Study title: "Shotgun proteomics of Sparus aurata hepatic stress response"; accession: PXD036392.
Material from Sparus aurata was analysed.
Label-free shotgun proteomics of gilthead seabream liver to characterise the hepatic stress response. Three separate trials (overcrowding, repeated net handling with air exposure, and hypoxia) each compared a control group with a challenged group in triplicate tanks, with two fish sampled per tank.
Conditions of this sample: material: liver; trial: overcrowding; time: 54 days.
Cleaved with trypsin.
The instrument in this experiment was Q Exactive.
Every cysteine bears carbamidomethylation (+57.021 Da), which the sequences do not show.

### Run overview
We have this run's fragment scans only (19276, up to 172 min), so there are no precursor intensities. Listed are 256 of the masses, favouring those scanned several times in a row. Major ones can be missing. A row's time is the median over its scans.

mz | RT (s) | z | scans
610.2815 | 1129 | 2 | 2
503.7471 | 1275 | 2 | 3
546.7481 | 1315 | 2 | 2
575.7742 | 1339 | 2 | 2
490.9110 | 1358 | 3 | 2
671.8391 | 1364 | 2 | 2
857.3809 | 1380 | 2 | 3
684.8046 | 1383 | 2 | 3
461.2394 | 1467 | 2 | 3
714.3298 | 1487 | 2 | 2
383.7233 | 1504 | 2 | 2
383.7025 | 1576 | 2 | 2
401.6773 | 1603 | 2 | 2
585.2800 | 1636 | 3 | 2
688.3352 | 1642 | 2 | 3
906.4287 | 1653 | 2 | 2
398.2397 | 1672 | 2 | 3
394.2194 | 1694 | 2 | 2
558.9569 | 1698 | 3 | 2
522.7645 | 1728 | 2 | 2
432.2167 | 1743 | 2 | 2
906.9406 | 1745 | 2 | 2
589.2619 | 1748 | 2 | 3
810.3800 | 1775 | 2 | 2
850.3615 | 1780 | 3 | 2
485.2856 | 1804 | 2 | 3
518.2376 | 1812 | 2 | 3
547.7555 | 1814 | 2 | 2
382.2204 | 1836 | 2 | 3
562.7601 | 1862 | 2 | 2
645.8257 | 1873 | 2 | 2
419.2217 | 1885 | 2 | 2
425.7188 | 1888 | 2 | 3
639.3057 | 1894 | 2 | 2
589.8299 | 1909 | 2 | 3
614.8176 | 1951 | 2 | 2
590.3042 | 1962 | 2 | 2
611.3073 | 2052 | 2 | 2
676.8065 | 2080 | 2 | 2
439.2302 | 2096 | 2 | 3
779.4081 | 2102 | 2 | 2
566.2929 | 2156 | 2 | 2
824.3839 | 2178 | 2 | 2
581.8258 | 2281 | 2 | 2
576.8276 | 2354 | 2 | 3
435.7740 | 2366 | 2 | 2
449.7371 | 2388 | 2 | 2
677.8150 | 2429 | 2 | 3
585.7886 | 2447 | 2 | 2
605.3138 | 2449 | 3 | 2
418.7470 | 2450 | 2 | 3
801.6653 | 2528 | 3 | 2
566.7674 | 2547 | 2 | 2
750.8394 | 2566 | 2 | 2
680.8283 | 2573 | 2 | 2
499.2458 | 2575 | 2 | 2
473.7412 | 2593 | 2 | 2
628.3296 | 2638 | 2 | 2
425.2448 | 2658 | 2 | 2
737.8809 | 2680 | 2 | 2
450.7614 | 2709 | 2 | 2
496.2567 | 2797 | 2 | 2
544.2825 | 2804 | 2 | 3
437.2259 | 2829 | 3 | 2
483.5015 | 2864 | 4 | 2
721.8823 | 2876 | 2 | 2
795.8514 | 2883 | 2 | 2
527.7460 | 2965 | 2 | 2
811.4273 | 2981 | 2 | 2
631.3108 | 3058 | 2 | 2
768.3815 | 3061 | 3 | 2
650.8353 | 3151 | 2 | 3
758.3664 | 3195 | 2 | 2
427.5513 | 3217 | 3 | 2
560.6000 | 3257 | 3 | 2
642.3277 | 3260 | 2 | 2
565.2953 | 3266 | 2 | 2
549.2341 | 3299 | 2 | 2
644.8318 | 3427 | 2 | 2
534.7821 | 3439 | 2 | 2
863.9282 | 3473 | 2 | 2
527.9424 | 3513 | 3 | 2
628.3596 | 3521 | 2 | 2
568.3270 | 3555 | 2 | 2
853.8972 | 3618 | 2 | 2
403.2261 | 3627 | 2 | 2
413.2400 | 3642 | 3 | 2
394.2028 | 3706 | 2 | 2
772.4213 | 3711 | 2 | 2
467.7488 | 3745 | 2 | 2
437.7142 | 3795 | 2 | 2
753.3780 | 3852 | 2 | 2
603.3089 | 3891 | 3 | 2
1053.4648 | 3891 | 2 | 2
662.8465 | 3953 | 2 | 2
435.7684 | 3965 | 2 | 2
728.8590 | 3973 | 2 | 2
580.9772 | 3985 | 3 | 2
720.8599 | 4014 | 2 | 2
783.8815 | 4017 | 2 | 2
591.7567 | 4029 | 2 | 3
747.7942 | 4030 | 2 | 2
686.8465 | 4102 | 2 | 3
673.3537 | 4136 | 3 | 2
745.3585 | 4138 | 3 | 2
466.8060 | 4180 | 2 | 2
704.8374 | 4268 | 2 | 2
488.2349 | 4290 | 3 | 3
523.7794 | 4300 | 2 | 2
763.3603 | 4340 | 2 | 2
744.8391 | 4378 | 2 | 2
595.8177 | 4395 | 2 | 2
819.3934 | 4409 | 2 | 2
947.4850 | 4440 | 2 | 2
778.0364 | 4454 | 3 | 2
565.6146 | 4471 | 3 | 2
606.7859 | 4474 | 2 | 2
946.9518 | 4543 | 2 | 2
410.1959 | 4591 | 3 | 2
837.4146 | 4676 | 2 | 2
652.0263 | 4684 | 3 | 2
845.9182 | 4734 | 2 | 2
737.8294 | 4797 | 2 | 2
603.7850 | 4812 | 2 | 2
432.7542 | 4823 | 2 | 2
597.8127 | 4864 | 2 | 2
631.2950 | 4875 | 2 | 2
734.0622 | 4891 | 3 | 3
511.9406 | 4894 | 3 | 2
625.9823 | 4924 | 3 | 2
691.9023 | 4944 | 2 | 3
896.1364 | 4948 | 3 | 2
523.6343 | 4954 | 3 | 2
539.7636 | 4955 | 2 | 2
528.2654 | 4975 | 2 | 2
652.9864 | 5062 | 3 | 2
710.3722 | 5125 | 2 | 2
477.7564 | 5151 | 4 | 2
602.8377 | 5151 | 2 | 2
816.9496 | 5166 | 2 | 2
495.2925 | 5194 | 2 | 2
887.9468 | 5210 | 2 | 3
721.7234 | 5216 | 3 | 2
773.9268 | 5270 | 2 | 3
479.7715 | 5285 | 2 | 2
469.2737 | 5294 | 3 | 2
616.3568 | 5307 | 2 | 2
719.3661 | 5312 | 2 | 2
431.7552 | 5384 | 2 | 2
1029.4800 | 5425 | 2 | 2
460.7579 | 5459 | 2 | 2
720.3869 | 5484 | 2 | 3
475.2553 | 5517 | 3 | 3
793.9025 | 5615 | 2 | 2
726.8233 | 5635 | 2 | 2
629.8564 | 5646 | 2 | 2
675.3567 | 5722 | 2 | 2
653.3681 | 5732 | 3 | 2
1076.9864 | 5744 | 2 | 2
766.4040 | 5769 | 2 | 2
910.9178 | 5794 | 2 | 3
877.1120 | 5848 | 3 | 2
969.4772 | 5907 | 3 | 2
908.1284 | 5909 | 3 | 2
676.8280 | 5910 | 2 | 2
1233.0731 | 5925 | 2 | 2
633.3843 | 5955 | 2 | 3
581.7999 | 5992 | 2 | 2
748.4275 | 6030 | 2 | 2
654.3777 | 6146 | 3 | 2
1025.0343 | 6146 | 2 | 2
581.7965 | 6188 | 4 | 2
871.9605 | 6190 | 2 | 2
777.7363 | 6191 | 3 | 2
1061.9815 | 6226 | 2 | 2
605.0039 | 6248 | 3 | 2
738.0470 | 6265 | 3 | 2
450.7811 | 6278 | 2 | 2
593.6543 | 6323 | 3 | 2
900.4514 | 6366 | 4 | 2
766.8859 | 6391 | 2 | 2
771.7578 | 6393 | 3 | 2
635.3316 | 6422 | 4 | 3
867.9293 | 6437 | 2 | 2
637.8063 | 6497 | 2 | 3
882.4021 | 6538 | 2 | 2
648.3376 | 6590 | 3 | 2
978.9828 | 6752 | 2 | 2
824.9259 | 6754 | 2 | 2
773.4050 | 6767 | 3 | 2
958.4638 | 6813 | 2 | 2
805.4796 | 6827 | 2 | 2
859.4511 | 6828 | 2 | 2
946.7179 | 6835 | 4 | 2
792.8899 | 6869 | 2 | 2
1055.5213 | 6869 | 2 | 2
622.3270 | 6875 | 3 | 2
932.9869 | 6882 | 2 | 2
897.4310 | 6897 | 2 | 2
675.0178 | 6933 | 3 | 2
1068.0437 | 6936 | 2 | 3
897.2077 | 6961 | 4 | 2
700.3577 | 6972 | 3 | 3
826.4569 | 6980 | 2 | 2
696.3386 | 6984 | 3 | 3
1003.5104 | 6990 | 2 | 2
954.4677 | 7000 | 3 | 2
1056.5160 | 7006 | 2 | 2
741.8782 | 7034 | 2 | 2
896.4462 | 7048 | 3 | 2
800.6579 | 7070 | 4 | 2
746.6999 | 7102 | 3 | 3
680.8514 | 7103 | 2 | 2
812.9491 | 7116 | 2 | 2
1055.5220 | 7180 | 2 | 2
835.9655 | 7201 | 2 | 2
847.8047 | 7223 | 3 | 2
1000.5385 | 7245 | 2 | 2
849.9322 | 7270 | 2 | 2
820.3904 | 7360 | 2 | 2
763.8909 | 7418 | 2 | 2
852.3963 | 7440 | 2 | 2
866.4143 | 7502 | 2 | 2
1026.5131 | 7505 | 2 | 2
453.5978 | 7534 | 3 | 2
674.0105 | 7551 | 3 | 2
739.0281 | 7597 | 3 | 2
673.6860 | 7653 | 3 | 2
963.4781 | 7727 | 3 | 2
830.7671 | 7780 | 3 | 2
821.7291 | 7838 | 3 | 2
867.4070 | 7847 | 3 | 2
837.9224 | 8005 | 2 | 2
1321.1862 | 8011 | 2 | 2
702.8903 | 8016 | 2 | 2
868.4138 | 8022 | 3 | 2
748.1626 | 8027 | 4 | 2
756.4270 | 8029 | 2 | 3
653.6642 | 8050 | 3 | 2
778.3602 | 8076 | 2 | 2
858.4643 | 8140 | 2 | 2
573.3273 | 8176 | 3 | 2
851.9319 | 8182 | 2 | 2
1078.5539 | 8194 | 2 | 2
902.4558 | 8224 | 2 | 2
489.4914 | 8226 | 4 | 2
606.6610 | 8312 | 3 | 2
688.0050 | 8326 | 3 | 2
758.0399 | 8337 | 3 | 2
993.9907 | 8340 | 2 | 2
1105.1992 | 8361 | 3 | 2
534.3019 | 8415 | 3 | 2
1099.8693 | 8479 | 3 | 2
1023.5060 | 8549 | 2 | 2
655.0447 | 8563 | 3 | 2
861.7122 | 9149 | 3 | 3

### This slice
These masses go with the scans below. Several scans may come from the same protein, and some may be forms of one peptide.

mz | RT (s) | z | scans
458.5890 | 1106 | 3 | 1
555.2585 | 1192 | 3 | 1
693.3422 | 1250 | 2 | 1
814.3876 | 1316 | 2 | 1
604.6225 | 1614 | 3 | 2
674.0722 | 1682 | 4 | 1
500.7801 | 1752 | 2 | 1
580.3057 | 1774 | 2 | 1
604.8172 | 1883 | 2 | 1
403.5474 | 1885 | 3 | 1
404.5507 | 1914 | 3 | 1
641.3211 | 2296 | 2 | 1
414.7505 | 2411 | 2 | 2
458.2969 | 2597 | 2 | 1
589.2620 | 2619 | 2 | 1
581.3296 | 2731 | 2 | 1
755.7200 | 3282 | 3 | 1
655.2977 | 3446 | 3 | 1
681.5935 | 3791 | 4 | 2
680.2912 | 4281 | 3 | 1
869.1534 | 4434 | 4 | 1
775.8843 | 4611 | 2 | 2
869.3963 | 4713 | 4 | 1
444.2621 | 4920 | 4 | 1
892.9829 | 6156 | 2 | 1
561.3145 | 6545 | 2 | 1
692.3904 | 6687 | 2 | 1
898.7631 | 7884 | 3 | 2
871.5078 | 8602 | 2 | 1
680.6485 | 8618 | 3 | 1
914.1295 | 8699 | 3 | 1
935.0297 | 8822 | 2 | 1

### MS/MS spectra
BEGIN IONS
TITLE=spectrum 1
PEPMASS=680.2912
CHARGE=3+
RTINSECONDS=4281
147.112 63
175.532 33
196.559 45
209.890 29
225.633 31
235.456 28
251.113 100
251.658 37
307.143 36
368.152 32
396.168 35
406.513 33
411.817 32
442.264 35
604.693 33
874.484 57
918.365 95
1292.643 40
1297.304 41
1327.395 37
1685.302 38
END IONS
Shortlist:
* (ac)-AHYEEVNVHGYDEFCK [90%]
Explained peaks:
147.112,y1
251.113,b2
307.143,y2
396.168,b3-18
918.365,y7

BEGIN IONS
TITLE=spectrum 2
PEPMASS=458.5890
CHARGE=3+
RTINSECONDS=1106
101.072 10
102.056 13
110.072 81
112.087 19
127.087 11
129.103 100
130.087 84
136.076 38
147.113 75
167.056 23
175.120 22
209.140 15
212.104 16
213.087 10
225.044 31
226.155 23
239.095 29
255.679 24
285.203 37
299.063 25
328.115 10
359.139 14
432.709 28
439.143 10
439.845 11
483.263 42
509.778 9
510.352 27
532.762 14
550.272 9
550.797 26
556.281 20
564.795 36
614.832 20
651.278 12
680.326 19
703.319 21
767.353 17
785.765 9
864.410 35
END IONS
Shortlist:
* RKPKPDDQYVK [99%]
Explained peaks:
101.072,imm(Q)
112.087,imm(R-17)
129.103,y1-18
130.087,y1-17
136.076,imm(Y)
147.113,y1
213.087,int PD
226.155,int KP
255.679,b4(2+)
285.203,b2
328.115,int PDD
432.709,y7(2+)
483.263,b8(2+)
510.352,b4
556.281,b9-17(2+)
564.795,b9(2+)
767.353,y6
864.410,y7

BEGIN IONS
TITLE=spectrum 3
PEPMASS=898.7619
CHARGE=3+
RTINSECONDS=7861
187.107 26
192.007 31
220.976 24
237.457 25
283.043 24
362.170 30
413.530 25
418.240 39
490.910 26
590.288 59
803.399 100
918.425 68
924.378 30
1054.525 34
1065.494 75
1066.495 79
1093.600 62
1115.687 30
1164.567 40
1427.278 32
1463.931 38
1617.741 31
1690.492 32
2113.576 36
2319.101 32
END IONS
Shortlist:
* AQALDRDGNLVDDFVFDGGVGDVGSR [90%]
Explained peaks:
362.170,int DFV
418.240,y4
590.288,y6
803.399,y9
918.425,y10
1054.525,b10
1065.494,y11
1066.495,y11+i
1164.567,y12

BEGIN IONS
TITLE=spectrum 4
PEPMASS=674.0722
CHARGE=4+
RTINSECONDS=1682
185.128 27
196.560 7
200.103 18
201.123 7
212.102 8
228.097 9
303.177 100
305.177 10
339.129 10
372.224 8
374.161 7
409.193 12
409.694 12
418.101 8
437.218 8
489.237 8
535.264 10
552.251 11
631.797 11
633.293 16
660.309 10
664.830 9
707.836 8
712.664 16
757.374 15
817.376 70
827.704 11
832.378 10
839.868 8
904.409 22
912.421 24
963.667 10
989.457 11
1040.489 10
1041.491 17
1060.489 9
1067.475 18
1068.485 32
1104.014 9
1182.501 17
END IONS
Shortlist:
* LAQSSAGPSAPRPGPHDYSPSSGADQR [90%]
Explained peaks:
185.128,b2
200.103,int AQ
303.177,y2
409.193,y8(2+)
409.694,y8(2+)+i
489.237,y4
633.293,y6
712.664,y21(3+)
817.376,y8
904.409,y9
912.421,y17(2+)
1067.475,y10
1068.485,y21(2+)
1104.014,y22(2+)
1182.501,y11

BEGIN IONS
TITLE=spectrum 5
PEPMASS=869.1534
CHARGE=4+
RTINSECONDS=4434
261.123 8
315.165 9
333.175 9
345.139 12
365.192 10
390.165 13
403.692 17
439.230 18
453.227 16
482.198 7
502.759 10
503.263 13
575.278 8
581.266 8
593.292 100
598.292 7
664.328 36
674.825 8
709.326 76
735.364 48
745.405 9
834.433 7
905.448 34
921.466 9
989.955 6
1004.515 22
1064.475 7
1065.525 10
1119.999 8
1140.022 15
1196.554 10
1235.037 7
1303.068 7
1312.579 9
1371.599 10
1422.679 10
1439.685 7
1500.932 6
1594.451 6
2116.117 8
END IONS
Shortlist:
* NIHSEQPVVSQEYTDNGHEIMGSSVAAPYEGK [90%]
Explained peaks:
261.123,int PY
315.165,y3-18
333.175,y3
345.139,int SEQ
365.192,b3
390.165,int PYE
403.692,b7(2+)
453.227,b8(2+)
482.198,int HSEQ
502.759,b9(2+)
575.278,y5-18
581.266,b5
593.292,y5
664.328,y6
674.825,b12(2+)
709.326,b6
735.364,y7
834.433,y8
905.448,b8
921.466,y9
1004.515,b9
1065.525,y11
1196.554,y12

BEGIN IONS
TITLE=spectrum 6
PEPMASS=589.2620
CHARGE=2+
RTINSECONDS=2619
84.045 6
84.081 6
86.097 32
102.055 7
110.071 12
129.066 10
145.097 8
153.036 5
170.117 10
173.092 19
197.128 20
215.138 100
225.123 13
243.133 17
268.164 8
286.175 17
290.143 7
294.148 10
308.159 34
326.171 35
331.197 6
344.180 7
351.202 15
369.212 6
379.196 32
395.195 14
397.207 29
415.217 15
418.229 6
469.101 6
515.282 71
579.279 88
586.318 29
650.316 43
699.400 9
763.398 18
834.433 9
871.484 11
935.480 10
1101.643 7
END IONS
Shortlist: none found
Seems to contain ions of: EITALAPSTM(ox)K (2+, m/z 589.31): b2 243.133, y2 294.148, b3 344.180, y3 395.195, b4 415.217, y5 579.279, y6 650.316, y7 763.398, y9 935.480

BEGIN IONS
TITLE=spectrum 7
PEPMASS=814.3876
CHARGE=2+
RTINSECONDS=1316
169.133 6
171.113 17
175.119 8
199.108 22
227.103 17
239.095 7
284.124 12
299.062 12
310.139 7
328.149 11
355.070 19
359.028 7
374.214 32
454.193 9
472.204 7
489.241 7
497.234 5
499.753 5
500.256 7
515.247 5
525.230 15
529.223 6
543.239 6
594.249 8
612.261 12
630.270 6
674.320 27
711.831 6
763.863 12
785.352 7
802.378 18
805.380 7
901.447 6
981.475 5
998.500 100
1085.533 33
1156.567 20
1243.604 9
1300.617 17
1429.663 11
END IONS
Shortlist:
* TPEGSASPVQGQDGAAR [99%]
Explained peaks:
171.113,a2
175.119,y1
199.108,b2
227.103,int PE
284.124,int PEG
310.139,b3-18
328.149,b3
374.214,y4
454.193,b5-18
472.204,b5
489.241,y5
499.753,y10(2+)
515.247,a6
525.230,b6-18
529.223,int PEGSAS
543.239,b6
612.261,b7-18
630.270,b7
674.320,y7
763.863,y16(2+)
785.352,y8-17
802.378,y8
805.380,precursor-18(2+)
901.447,y9
981.475,y10-17
998.500,y10
1085.533,y11
1156.567,y12
1243.604,y13
1300.617,y14
1429.663,y15

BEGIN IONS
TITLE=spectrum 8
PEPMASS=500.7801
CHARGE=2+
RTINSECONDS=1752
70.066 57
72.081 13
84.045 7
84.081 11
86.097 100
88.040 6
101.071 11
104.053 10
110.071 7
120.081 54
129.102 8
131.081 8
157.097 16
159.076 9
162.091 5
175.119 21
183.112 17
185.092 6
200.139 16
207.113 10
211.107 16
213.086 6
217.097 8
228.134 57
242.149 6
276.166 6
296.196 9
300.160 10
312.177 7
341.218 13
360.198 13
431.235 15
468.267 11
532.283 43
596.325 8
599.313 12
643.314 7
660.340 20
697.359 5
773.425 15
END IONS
Shortlist: not identified

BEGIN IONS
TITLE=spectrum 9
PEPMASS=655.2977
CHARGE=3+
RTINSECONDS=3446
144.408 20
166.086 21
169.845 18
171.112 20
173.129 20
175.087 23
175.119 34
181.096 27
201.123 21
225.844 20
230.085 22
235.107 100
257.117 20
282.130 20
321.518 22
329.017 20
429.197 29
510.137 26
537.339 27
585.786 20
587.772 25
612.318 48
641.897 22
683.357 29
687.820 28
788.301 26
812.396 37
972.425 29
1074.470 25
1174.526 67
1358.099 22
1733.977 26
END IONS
Shortlist:
* DFPTETVTTCEANSVHR [90%]
Explained peaks:
173.129,int TV-28
175.119,y1
201.123,int TV
235.107,a2
429.197,int PTET
587.772,y10(2+)
612.318,y5
683.357,y6
687.820,y12(2+)
812.396,y7
972.425,y8
1174.526,y10

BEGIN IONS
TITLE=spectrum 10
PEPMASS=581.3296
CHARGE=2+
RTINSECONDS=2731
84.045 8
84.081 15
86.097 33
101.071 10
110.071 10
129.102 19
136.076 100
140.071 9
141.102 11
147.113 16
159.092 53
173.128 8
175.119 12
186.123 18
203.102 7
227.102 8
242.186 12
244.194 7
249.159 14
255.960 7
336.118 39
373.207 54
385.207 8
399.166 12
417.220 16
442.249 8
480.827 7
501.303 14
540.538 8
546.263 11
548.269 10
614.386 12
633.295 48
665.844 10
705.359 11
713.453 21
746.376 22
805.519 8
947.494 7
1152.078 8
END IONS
Shortlist:
* GDYLVLKPEK [99%]
Explained peaks:
84.045,imm(E-18)
84.081,imm(K-17)
86.097,imm(L/I)
129.102,y1-18
136.076,imm(Y)
147.113,y1
227.102,int PE
242.186,int LK
336.118,b3
373.207,y3
501.303,y4
548.269,b5
614.386,y5
713.453,y6

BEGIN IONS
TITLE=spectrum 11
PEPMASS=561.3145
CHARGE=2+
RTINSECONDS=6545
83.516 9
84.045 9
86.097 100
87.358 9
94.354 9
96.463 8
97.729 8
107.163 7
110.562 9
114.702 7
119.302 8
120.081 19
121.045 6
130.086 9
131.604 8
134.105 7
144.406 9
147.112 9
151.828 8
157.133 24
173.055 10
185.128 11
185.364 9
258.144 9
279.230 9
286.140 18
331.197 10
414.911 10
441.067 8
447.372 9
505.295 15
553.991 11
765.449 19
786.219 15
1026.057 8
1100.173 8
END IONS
Shortlist:
* DGLAFISTGLK [99%]
Explained peaks:
86.097,imm(L/I)
120.081,imm(F)
130.086,y1-17
147.112,y1
157.133,int LA-28
173.055,b2
185.128,int LA
258.144,a3
286.140,b3
505.295,y5
765.449,y7

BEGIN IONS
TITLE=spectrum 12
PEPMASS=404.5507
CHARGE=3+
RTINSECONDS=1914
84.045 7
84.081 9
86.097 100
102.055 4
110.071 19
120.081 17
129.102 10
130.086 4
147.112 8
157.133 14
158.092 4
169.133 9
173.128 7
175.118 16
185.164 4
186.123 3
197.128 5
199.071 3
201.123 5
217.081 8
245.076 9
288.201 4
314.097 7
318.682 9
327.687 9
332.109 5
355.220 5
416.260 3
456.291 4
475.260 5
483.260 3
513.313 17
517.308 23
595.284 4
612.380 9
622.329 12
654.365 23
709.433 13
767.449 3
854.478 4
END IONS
Shortlist:
* IDESIHTQLR [99%]
Explained peaks:
84.045,imm(E-18)
86.097,imm(L/I)
102.055,imm(E)
110.071,imm(H)
158.092,y1-17
175.118,y1
199.071,int ES-18
201.123,a2
217.081,int ES
245.076,int DE
288.201,y2
314.097,int DES-18
318.682,y5-18(2+)
327.687,y5(2+)
332.109,int DES
416.260,y3
483.260,y8-18(2+)
517.308,y4
654.365,y5
767.449,y6
854.478,y7

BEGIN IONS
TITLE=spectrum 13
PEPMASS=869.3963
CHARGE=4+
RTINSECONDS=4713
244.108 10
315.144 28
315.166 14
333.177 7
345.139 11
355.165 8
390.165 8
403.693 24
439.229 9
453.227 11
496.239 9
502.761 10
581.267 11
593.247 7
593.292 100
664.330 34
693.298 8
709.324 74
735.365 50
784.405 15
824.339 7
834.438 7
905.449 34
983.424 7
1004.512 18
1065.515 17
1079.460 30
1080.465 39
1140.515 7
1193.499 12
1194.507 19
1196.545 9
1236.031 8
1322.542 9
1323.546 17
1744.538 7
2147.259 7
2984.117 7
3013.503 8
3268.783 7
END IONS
Against scan 5, the neutral mass is about 0.97 Da heavier. Recurring here: scan 5's b9, b9(2+), y3, y5, y6, y7, y8 and y11.
Shortlist:
* NIHSEQPVVSQEYTDN(deam)GHEIMGSSVAAPYEGK [75%]
Explained peaks:
315.166,y3-18
333.177,y3
345.139,int SEQ
355.165,b6(2+)
390.165,int PYE
403.693,b7(2+)
453.227,b8(2+)
496.239,y4
502.761,b9(2+)
581.267,b5
593.292,y5
664.330,y6
709.324,b6
735.365,y7
834.438,y8
905.449,b8
1004.512,b9
1065.515,y11
1236.031,y23(2+)

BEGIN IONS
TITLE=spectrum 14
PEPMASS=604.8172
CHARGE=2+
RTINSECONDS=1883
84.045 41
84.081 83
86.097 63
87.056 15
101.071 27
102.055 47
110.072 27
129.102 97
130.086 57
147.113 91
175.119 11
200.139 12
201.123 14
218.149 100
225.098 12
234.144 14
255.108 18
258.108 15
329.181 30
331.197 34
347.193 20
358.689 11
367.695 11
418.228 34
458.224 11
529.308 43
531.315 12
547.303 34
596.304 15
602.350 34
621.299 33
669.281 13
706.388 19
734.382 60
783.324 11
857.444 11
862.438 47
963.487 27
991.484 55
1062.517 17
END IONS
Shortlist:
* DRFTTLQEAK [99%]
Explained peaks:
84.045,imm(E-18)
84.081,imm(K-17)
86.097,imm(L/I)
101.071,imm(Q)
102.055,imm(E)
129.102,y1-18
130.086,y1-17
147.113,y1
200.139,y2-18
201.123,y2-17
218.149,y2
255.108,b2-17
258.108,int QE
329.181,y3-18
347.193,y3
358.689,b6-18(2+)
367.695,b6(2+)
458.224,y4-17
547.303,y9(2+)
596.304,precursor-17(2+)
621.299,b5
706.388,a6
734.382,b6
862.438,b7
963.487,a8
991.484,b8
1062.517,b9

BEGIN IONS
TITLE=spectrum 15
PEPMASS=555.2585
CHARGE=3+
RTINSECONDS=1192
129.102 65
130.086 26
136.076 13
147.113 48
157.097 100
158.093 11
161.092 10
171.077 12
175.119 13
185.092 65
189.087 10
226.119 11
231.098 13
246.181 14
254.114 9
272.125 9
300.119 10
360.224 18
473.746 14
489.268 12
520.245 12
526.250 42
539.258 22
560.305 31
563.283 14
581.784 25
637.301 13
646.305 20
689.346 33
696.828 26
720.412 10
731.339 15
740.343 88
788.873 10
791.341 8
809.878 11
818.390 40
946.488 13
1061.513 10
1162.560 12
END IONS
Shortlist:
* SPSTETDKEEAENVK [99%]
Explained peaks:
129.102,y1-18
130.086,y1-17
147.113,y1
157.097,a2
161.092,int ST-28
171.077,int ST-18
185.092,b2
189.087,int ST
231.098,int TE
246.181,y2
254.114,b3-18
272.125,b3
360.224,y3
473.746,y8(2+)
489.268,y4
526.250,y14(3+)
560.305,y5
581.784,y10(2+)
637.301,y11-18(2+)
646.305,y11(2+)
689.346,y6
696.828,y12(2+)
731.339,y13-18(2+)
740.343,y13(2+)
788.873,y14(2+)
818.390,y7
946.488,y8
1061.513,y9
1162.560,y10

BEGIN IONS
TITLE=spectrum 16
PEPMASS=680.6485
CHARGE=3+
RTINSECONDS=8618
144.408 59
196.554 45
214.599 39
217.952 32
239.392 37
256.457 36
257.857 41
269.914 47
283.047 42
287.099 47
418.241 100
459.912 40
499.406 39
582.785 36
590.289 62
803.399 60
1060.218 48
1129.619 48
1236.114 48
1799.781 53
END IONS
Relative to scan 3, the neutral mass is about 654.34 Da lighter. Recurring here: that scan's y4, y6 and y9.
Shortlist:
* DGNLVDDFVFDGGVGDVGSR [90%]
Explained peaks:
287.099,b3
418.241,y4
582.785,y12(2+)
590.289,y6
803.399,y9

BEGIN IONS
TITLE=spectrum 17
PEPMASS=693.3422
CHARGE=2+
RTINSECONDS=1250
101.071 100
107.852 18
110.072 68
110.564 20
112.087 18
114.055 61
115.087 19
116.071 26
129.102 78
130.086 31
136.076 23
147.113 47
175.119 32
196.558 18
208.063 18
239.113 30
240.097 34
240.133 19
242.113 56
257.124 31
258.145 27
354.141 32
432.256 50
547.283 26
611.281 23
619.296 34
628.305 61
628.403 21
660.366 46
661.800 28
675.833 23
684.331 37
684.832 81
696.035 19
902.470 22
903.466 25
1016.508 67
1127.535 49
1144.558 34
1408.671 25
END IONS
Shortlist:
* (ac)-AQQNNQLDREK [99%]
Explained peaks:
101.071,imm(Q)
112.087,imm(R-17)
114.055,b1
129.102,y1-18
130.086,y1-17
147.113,y1
242.113,b2
257.124,int QQ
258.145,y2-18
432.256,y3
547.283,y4
611.281,b10-18(2+)
628.305,y10-17(2+)
660.366,y5
684.331,precursor-18(2+)
684.832,precursor-17(2+)
902.470,y7
903.466,y7+i
1016.508,y8
1127.535,y9-17
1144.558,y9

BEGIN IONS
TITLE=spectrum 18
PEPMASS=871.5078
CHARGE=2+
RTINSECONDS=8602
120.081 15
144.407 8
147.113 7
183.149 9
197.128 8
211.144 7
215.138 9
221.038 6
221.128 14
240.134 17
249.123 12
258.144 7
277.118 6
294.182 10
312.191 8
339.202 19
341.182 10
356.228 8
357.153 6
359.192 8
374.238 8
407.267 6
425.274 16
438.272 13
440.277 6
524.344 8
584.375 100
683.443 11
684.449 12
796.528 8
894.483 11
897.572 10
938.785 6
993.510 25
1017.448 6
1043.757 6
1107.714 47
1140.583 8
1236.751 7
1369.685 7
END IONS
Shortlist:
* GSLTFEPLTLVPIQVK [99%]
Explained peaks:
120.081,imm(F)
147.113,y1
183.149,int PL-28
197.128,int VP
211.144,int PL
215.138,int LT
221.128,int TF-28
240.134,b3-18
249.123,int TF
258.144,b3
277.118,int FE
294.182,int PLT-18
312.191,int PLT
339.202,int PIQ
341.182,b4-18
356.228,y3-18
359.192,b4
374.238,y3
425.274,int PLTL
438.272,int VPIQ
524.344,int PLTLV
584.375,y5
683.443,y6
796.528,y7
897.572,y8
1107.714,y10
1236.751,y11

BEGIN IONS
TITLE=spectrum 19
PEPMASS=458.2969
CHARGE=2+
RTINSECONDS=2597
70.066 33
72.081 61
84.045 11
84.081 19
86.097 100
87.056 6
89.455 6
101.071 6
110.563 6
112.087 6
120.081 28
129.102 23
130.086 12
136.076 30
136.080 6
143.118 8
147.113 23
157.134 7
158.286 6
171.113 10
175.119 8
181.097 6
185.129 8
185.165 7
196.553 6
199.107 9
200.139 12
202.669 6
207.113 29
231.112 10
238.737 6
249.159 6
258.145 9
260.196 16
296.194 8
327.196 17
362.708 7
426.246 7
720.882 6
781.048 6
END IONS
Shortlist: no reliable match

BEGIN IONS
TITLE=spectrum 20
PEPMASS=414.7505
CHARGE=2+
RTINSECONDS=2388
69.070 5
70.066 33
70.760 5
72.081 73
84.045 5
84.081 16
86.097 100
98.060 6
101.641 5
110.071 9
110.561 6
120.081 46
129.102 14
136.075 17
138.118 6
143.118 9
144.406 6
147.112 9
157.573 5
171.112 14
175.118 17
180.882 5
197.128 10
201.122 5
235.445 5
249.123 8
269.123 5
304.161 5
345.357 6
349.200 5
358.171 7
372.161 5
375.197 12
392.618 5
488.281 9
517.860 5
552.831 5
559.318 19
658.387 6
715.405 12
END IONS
Shortlist:
* IGVAIAER [99%]
Explained peaks:
72.081,imm(V)
84.045,imm(E-18)
86.097,imm(L/I)
143.118,a2
171.112,b2
175.118,y1
304.161,y2
349.200,y7-18(2+)
358.171,y3-17
375.197,y3
488.281,y4
559.318,y5
658.387,y6
715.405,y7

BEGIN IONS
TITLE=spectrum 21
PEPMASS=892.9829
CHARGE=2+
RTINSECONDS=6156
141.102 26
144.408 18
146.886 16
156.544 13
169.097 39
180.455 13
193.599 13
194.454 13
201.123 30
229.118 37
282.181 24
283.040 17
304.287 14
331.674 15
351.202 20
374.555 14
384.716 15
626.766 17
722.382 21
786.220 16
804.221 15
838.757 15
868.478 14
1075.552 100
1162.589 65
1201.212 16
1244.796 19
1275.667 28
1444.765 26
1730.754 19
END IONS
Shortlist:
* VELPALSPTMQTGTIAR [90%]
Explained peaks:
201.123,a2
229.118,b2
282.181,int LPA
722.382,y14(2+)
1075.552,y10
1162.589,y11
1275.667,y12

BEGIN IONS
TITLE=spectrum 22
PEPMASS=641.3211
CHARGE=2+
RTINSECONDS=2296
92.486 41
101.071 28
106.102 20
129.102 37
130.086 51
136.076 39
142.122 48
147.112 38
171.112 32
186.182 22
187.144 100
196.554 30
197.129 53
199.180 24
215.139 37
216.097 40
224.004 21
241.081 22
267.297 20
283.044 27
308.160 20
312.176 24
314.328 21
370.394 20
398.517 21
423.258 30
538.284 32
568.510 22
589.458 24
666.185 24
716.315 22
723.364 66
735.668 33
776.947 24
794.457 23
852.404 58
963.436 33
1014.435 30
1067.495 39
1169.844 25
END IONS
Shortlist:
* ITSQEGQDYLK [99%]
Explained peaks:
101.071,imm(Q)
129.102,y1-18
130.086,y1-17
136.076,imm(Y)
147.112,y1
187.144,a2
197.129,b2-18
215.139,b2
216.097,int SQ
423.258,y3
538.284,y4
723.364,y6
852.404,y7
963.436,y8-17
1067.495,y9

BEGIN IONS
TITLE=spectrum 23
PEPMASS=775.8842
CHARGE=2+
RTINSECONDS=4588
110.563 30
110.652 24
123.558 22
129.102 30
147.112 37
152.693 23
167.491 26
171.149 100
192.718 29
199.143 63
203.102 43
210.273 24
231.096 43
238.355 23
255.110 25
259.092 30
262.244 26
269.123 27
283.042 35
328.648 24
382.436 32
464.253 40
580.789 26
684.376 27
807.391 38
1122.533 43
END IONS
Shortlist:
* VVTESEVDDISMVK [90%]
Explained peaks:
129.102,y1-18
147.112,y1
171.149,a2
199.143,b2
464.253,y4
807.391,y7
1122.533,y10

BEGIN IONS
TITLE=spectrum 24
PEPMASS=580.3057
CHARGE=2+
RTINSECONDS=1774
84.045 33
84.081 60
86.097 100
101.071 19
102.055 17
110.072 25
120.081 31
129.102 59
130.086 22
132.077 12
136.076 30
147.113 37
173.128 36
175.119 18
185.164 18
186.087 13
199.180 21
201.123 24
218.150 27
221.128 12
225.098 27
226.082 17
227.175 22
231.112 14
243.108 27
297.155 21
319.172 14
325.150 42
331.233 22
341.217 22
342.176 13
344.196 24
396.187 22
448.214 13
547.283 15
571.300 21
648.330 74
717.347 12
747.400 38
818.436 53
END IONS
Shortlist:
* QNVAVTVESGR [99%]
Explained peaks:
84.045,imm(E-18)
101.071,a1
102.055,imm(E)
175.119,y1
225.098,b2-18
226.082,b2-17
243.108,b2
319.172,y3
325.150,b3-17
342.176,b3
396.187,b4-17
448.214,y4
547.283,y5
571.300,precursor-18(2+)
648.330,y6
747.400,y7
818.436,y8

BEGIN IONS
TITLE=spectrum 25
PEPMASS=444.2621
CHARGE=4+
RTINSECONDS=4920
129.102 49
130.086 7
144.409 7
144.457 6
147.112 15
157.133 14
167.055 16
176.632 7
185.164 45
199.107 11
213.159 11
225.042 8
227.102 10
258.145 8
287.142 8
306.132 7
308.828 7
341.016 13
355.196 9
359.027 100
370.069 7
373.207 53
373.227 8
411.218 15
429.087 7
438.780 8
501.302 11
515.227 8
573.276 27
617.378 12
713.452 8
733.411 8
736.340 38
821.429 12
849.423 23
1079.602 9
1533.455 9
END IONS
Compared with scan 10, this peptide measures about 612.37 Da heavier. The peaks in common include that scan's y1, y3, y4 and y6.
Shortlist:
* IVPFRGDYLVLKPEK [90%]
Explained peaks:
129.102,y1-18
130.086,y1-17
147.112,y1
185.164,a2
213.159,b2
258.145,y2-18
355.196,y3-18
373.207,y3
501.302,y4
573.276,int PFRGD
713.452,y6
736.340,int PFRGDY

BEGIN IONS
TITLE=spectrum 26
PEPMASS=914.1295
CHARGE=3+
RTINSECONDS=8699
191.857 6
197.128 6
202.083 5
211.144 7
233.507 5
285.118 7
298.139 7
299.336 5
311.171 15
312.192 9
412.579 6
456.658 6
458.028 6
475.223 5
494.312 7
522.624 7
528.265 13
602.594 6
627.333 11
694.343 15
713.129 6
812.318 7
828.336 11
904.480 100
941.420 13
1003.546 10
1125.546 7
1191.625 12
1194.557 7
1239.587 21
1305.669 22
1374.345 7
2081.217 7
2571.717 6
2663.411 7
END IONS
Shortlist: unidentified

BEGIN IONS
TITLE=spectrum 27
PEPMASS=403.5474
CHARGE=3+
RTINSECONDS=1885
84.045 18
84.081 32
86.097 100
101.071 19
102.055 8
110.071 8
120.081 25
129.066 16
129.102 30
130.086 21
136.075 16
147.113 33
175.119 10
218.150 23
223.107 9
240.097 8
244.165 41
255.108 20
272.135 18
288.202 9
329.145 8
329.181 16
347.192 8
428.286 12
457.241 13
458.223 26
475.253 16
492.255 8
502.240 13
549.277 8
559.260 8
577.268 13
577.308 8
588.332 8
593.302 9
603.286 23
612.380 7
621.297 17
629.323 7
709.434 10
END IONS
The same neutral mass as scan 14, at another charge and at about the same time. The peaks in common include that scan's b5, y1, y2 and y3.
Shortlist:
* DRFTTLQEAK [99%]
Explained peaks:
84.045,imm(E-18)
84.081,imm(K-17)
86.097,imm(L/I)
101.071,imm(Q)
102.055,imm(E)
120.081,imm(F)
129.102,y1-18
130.086,y1-17
147.113,y1
218.150,y2
255.108,b2-17
272.135,b2
329.145,int QEA
329.181,y3-18
347.192,y3
457.241,y4-18
458.223,y4-17
475.253,y4
502.240,b4-18
588.332,y5
593.302,a5
603.286,b5-18
621.297,b5

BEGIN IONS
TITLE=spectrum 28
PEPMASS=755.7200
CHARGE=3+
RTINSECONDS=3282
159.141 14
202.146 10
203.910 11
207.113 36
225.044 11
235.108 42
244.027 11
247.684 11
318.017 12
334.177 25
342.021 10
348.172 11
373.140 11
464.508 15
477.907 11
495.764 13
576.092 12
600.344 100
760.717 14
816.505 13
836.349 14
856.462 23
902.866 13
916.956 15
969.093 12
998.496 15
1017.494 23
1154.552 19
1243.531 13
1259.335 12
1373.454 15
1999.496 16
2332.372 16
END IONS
Shortlist:
* SFVVSHLNNIHSSQDPQISR [90%]
Explained peaks:
207.113,a2
235.108,b2
334.177,b3
600.344,y5
916.956,y16(2+)
998.496,b9
1017.494,y9
1154.552,y10

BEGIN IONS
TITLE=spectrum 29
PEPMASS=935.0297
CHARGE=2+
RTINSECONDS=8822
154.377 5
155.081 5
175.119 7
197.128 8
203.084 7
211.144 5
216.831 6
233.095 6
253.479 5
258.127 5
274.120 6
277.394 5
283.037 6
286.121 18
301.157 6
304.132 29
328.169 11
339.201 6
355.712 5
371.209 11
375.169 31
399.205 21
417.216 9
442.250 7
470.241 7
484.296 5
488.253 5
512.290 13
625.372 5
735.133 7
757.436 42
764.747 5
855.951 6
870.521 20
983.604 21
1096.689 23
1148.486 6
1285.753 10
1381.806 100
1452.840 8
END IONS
Shortlist:
* ITMAAPGMIILPIIMQR [90%]
Explained peaks:
155.081,int PG
175.119,y1
197.128,b2-18
203.084,int MA
211.144,int LP
233.095,int TM
274.120,int MAA
286.121,int PGM
304.132,int TMA
328.169,b3-18
375.169,int TMAA
399.205,b4-18
417.216,b4
470.241,b5-18
488.253,b5
512.290,int PGMII
625.372,int PGMIIL
757.436,y6
870.521,y7
983.604,y8
1096.689,y9
1381.806,y12
1452.840,y13

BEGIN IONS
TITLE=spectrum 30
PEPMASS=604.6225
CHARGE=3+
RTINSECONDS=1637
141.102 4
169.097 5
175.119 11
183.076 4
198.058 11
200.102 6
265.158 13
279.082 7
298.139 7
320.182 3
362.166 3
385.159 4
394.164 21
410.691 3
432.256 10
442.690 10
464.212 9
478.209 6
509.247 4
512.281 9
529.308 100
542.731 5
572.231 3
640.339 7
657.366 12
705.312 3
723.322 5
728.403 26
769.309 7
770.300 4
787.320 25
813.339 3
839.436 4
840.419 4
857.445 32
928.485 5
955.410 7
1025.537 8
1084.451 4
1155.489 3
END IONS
Shortlist:
* MM(ox)VGHTNPAEAQPGTVR [50%]
* M(ox)MVGHTNPAEAQPGTVR [50%]
Too few site-determining ions to place the modification firmly.
Explained peaks for the first candidate:
141.102,int PA-28
169.097,int PA
175.119,y1
200.102,int AQ
265.158,y5(2+)
279.082,b2
298.139,int PAE
320.182,y6-18(2+)
385.159,b7-18(2+)
394.164,b7(2+)
432.256,y4
442.690,b8(2+)
478.209,b9(2+)
512.281,y5-17
529.308,y5
542.731,b10(2+)
572.231,b5
640.339,y6-17
657.366,y6
723.322,b7-64
728.403,y7
769.309,b7-18
770.300,b7-17
787.320,b7
839.436,y8-18
840.419,y8-17
857.445,y8
928.485,y9
955.410,b9
1025.537,y10
1084.451,b10
1155.489,b11

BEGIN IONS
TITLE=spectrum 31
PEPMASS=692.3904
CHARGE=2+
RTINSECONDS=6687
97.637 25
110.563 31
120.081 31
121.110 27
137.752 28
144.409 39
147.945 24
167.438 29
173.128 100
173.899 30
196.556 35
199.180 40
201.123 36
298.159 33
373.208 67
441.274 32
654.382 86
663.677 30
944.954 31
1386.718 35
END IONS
Shortlist:
* SLSDLTLPALPEK [90%]
Explained peaks:
173.128,a2
201.123,b2
373.208,y3
654.382,y6

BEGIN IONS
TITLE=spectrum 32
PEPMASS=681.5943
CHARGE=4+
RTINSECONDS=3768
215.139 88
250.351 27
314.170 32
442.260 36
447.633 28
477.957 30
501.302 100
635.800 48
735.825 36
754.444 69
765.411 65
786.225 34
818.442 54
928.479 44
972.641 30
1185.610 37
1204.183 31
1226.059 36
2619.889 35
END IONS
Shortlist:
* ELAAHQSGHNSGVIHSGIYYTPGSLK [60%]
Explained peaks:
215.139,a2
314.170,b3
501.302,y5
635.800,b13-18(2+)
765.411,y7
928.479,y8
1185.610,y11

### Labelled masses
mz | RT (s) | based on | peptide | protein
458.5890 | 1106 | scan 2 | RKPKPDDQYVK | Glutathione S-transferase (A0A671YM61)
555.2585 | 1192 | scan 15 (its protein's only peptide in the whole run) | SPSTETDKEEAENVK | ERLEC1 (rests on one peptide)
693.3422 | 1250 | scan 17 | (ac)-AQQNNQLDREK | Tripartite motif-containing protein 16-like (A0A671Z4R3)
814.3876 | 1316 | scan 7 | TPEGSASPVQGQDGAAR | TOMM70
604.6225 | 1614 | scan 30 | MM(ox)VGHTNPAEAQPGTVR (site uncertain) | NME4
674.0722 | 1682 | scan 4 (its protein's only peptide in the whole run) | LAQSSAGPSAPRPGPHDYSPSSGADQR | ATXN2 (rests on one peptide)
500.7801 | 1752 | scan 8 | unlabelled | -
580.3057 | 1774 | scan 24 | QNVAVTVESGR | APOB
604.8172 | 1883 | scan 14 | DRFTTLQEAK | uox
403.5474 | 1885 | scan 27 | DRFTTLQEAK | uox
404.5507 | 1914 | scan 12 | IDESIHTQLR | EIF3L
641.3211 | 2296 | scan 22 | ITSQEGQDYLK | RTCB
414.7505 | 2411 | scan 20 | IGVAIAER | grhprb
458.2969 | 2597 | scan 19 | unlabelled | -
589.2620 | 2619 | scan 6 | unlabelled | -
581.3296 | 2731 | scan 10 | GDYLVLKPEK | L2HGDH
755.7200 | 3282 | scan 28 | SFVVSHLNNIHSSQDPQISR | APOB
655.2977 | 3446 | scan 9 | DFPTETVTTCEANSVHR | SUEL-type lectin domain-containing protein (A0A671U3B8)
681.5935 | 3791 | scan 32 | ELAAHQSGHNSGVIHSGIYYTPGSLK (uncertain) | L2HGDH, if the peptide is right
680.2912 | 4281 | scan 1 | (ac)-AHYEEVNVHGYDEFCK | TXNDC17
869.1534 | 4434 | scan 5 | NIHSEQPVVSQEYTDNGHEIMGSSVAAPYEGK | Paraoxonase (A0A671TVX3)
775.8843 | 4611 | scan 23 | VVTESEVDDISMVK | L2HGDH
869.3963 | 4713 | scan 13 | NIHSEQPVVSQEYTDN(deam)GHEIMGSSVAAPYEGK (uncertain) | Paraoxonase (A0A671TVX3), if the peptide is right
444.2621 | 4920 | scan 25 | IVPFRGDYLVLKPEK | L2HGDH
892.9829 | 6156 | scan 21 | VELPALSPTMQTGTIAR | DLAT
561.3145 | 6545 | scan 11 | DGLAFISTGLK | Paraoxonase (A0A671TVX3)
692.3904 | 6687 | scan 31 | SLSDLTLPALPEK | APOB
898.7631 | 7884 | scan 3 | AQALDRDGNLVDDFVFDGGVGDVGSR | L2HGDH
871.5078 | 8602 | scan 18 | GSLTFEPLTLVPIQVK | XPNPEP1
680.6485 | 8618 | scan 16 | DGNLVDDFVFDGGVGDVGSR | L2HGDH
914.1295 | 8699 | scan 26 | unlabelled | -
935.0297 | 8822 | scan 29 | ITMAAPGMIILPIIMQR | SFXN2

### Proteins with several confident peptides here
- Scans 3, 10, 16, 23 and 25: 5 peptides of L-2-hydroxyglutarate dehydrogenase, mitochondrial (L2HGDH, A0A671X3U8). These scans cover residues 222-235, 287-301 and 415-440 of its 472 residues. Scan 32 may belong here too.
- Scans 5 and 11: 2 peptides of Paraoxonase (LOC115567495, A0A671TVX3). These scans cover residues 62-72 and 309-340 of its 356 residues. Scan 13 may belong here too.
- Scans 24, 28 and 31: 3 peptides of Apolipoprotein B (APOB, A0A671VIR8). These scans cover residues 589-608, 1233-1245 and 2841-2851 of its 4385 residues.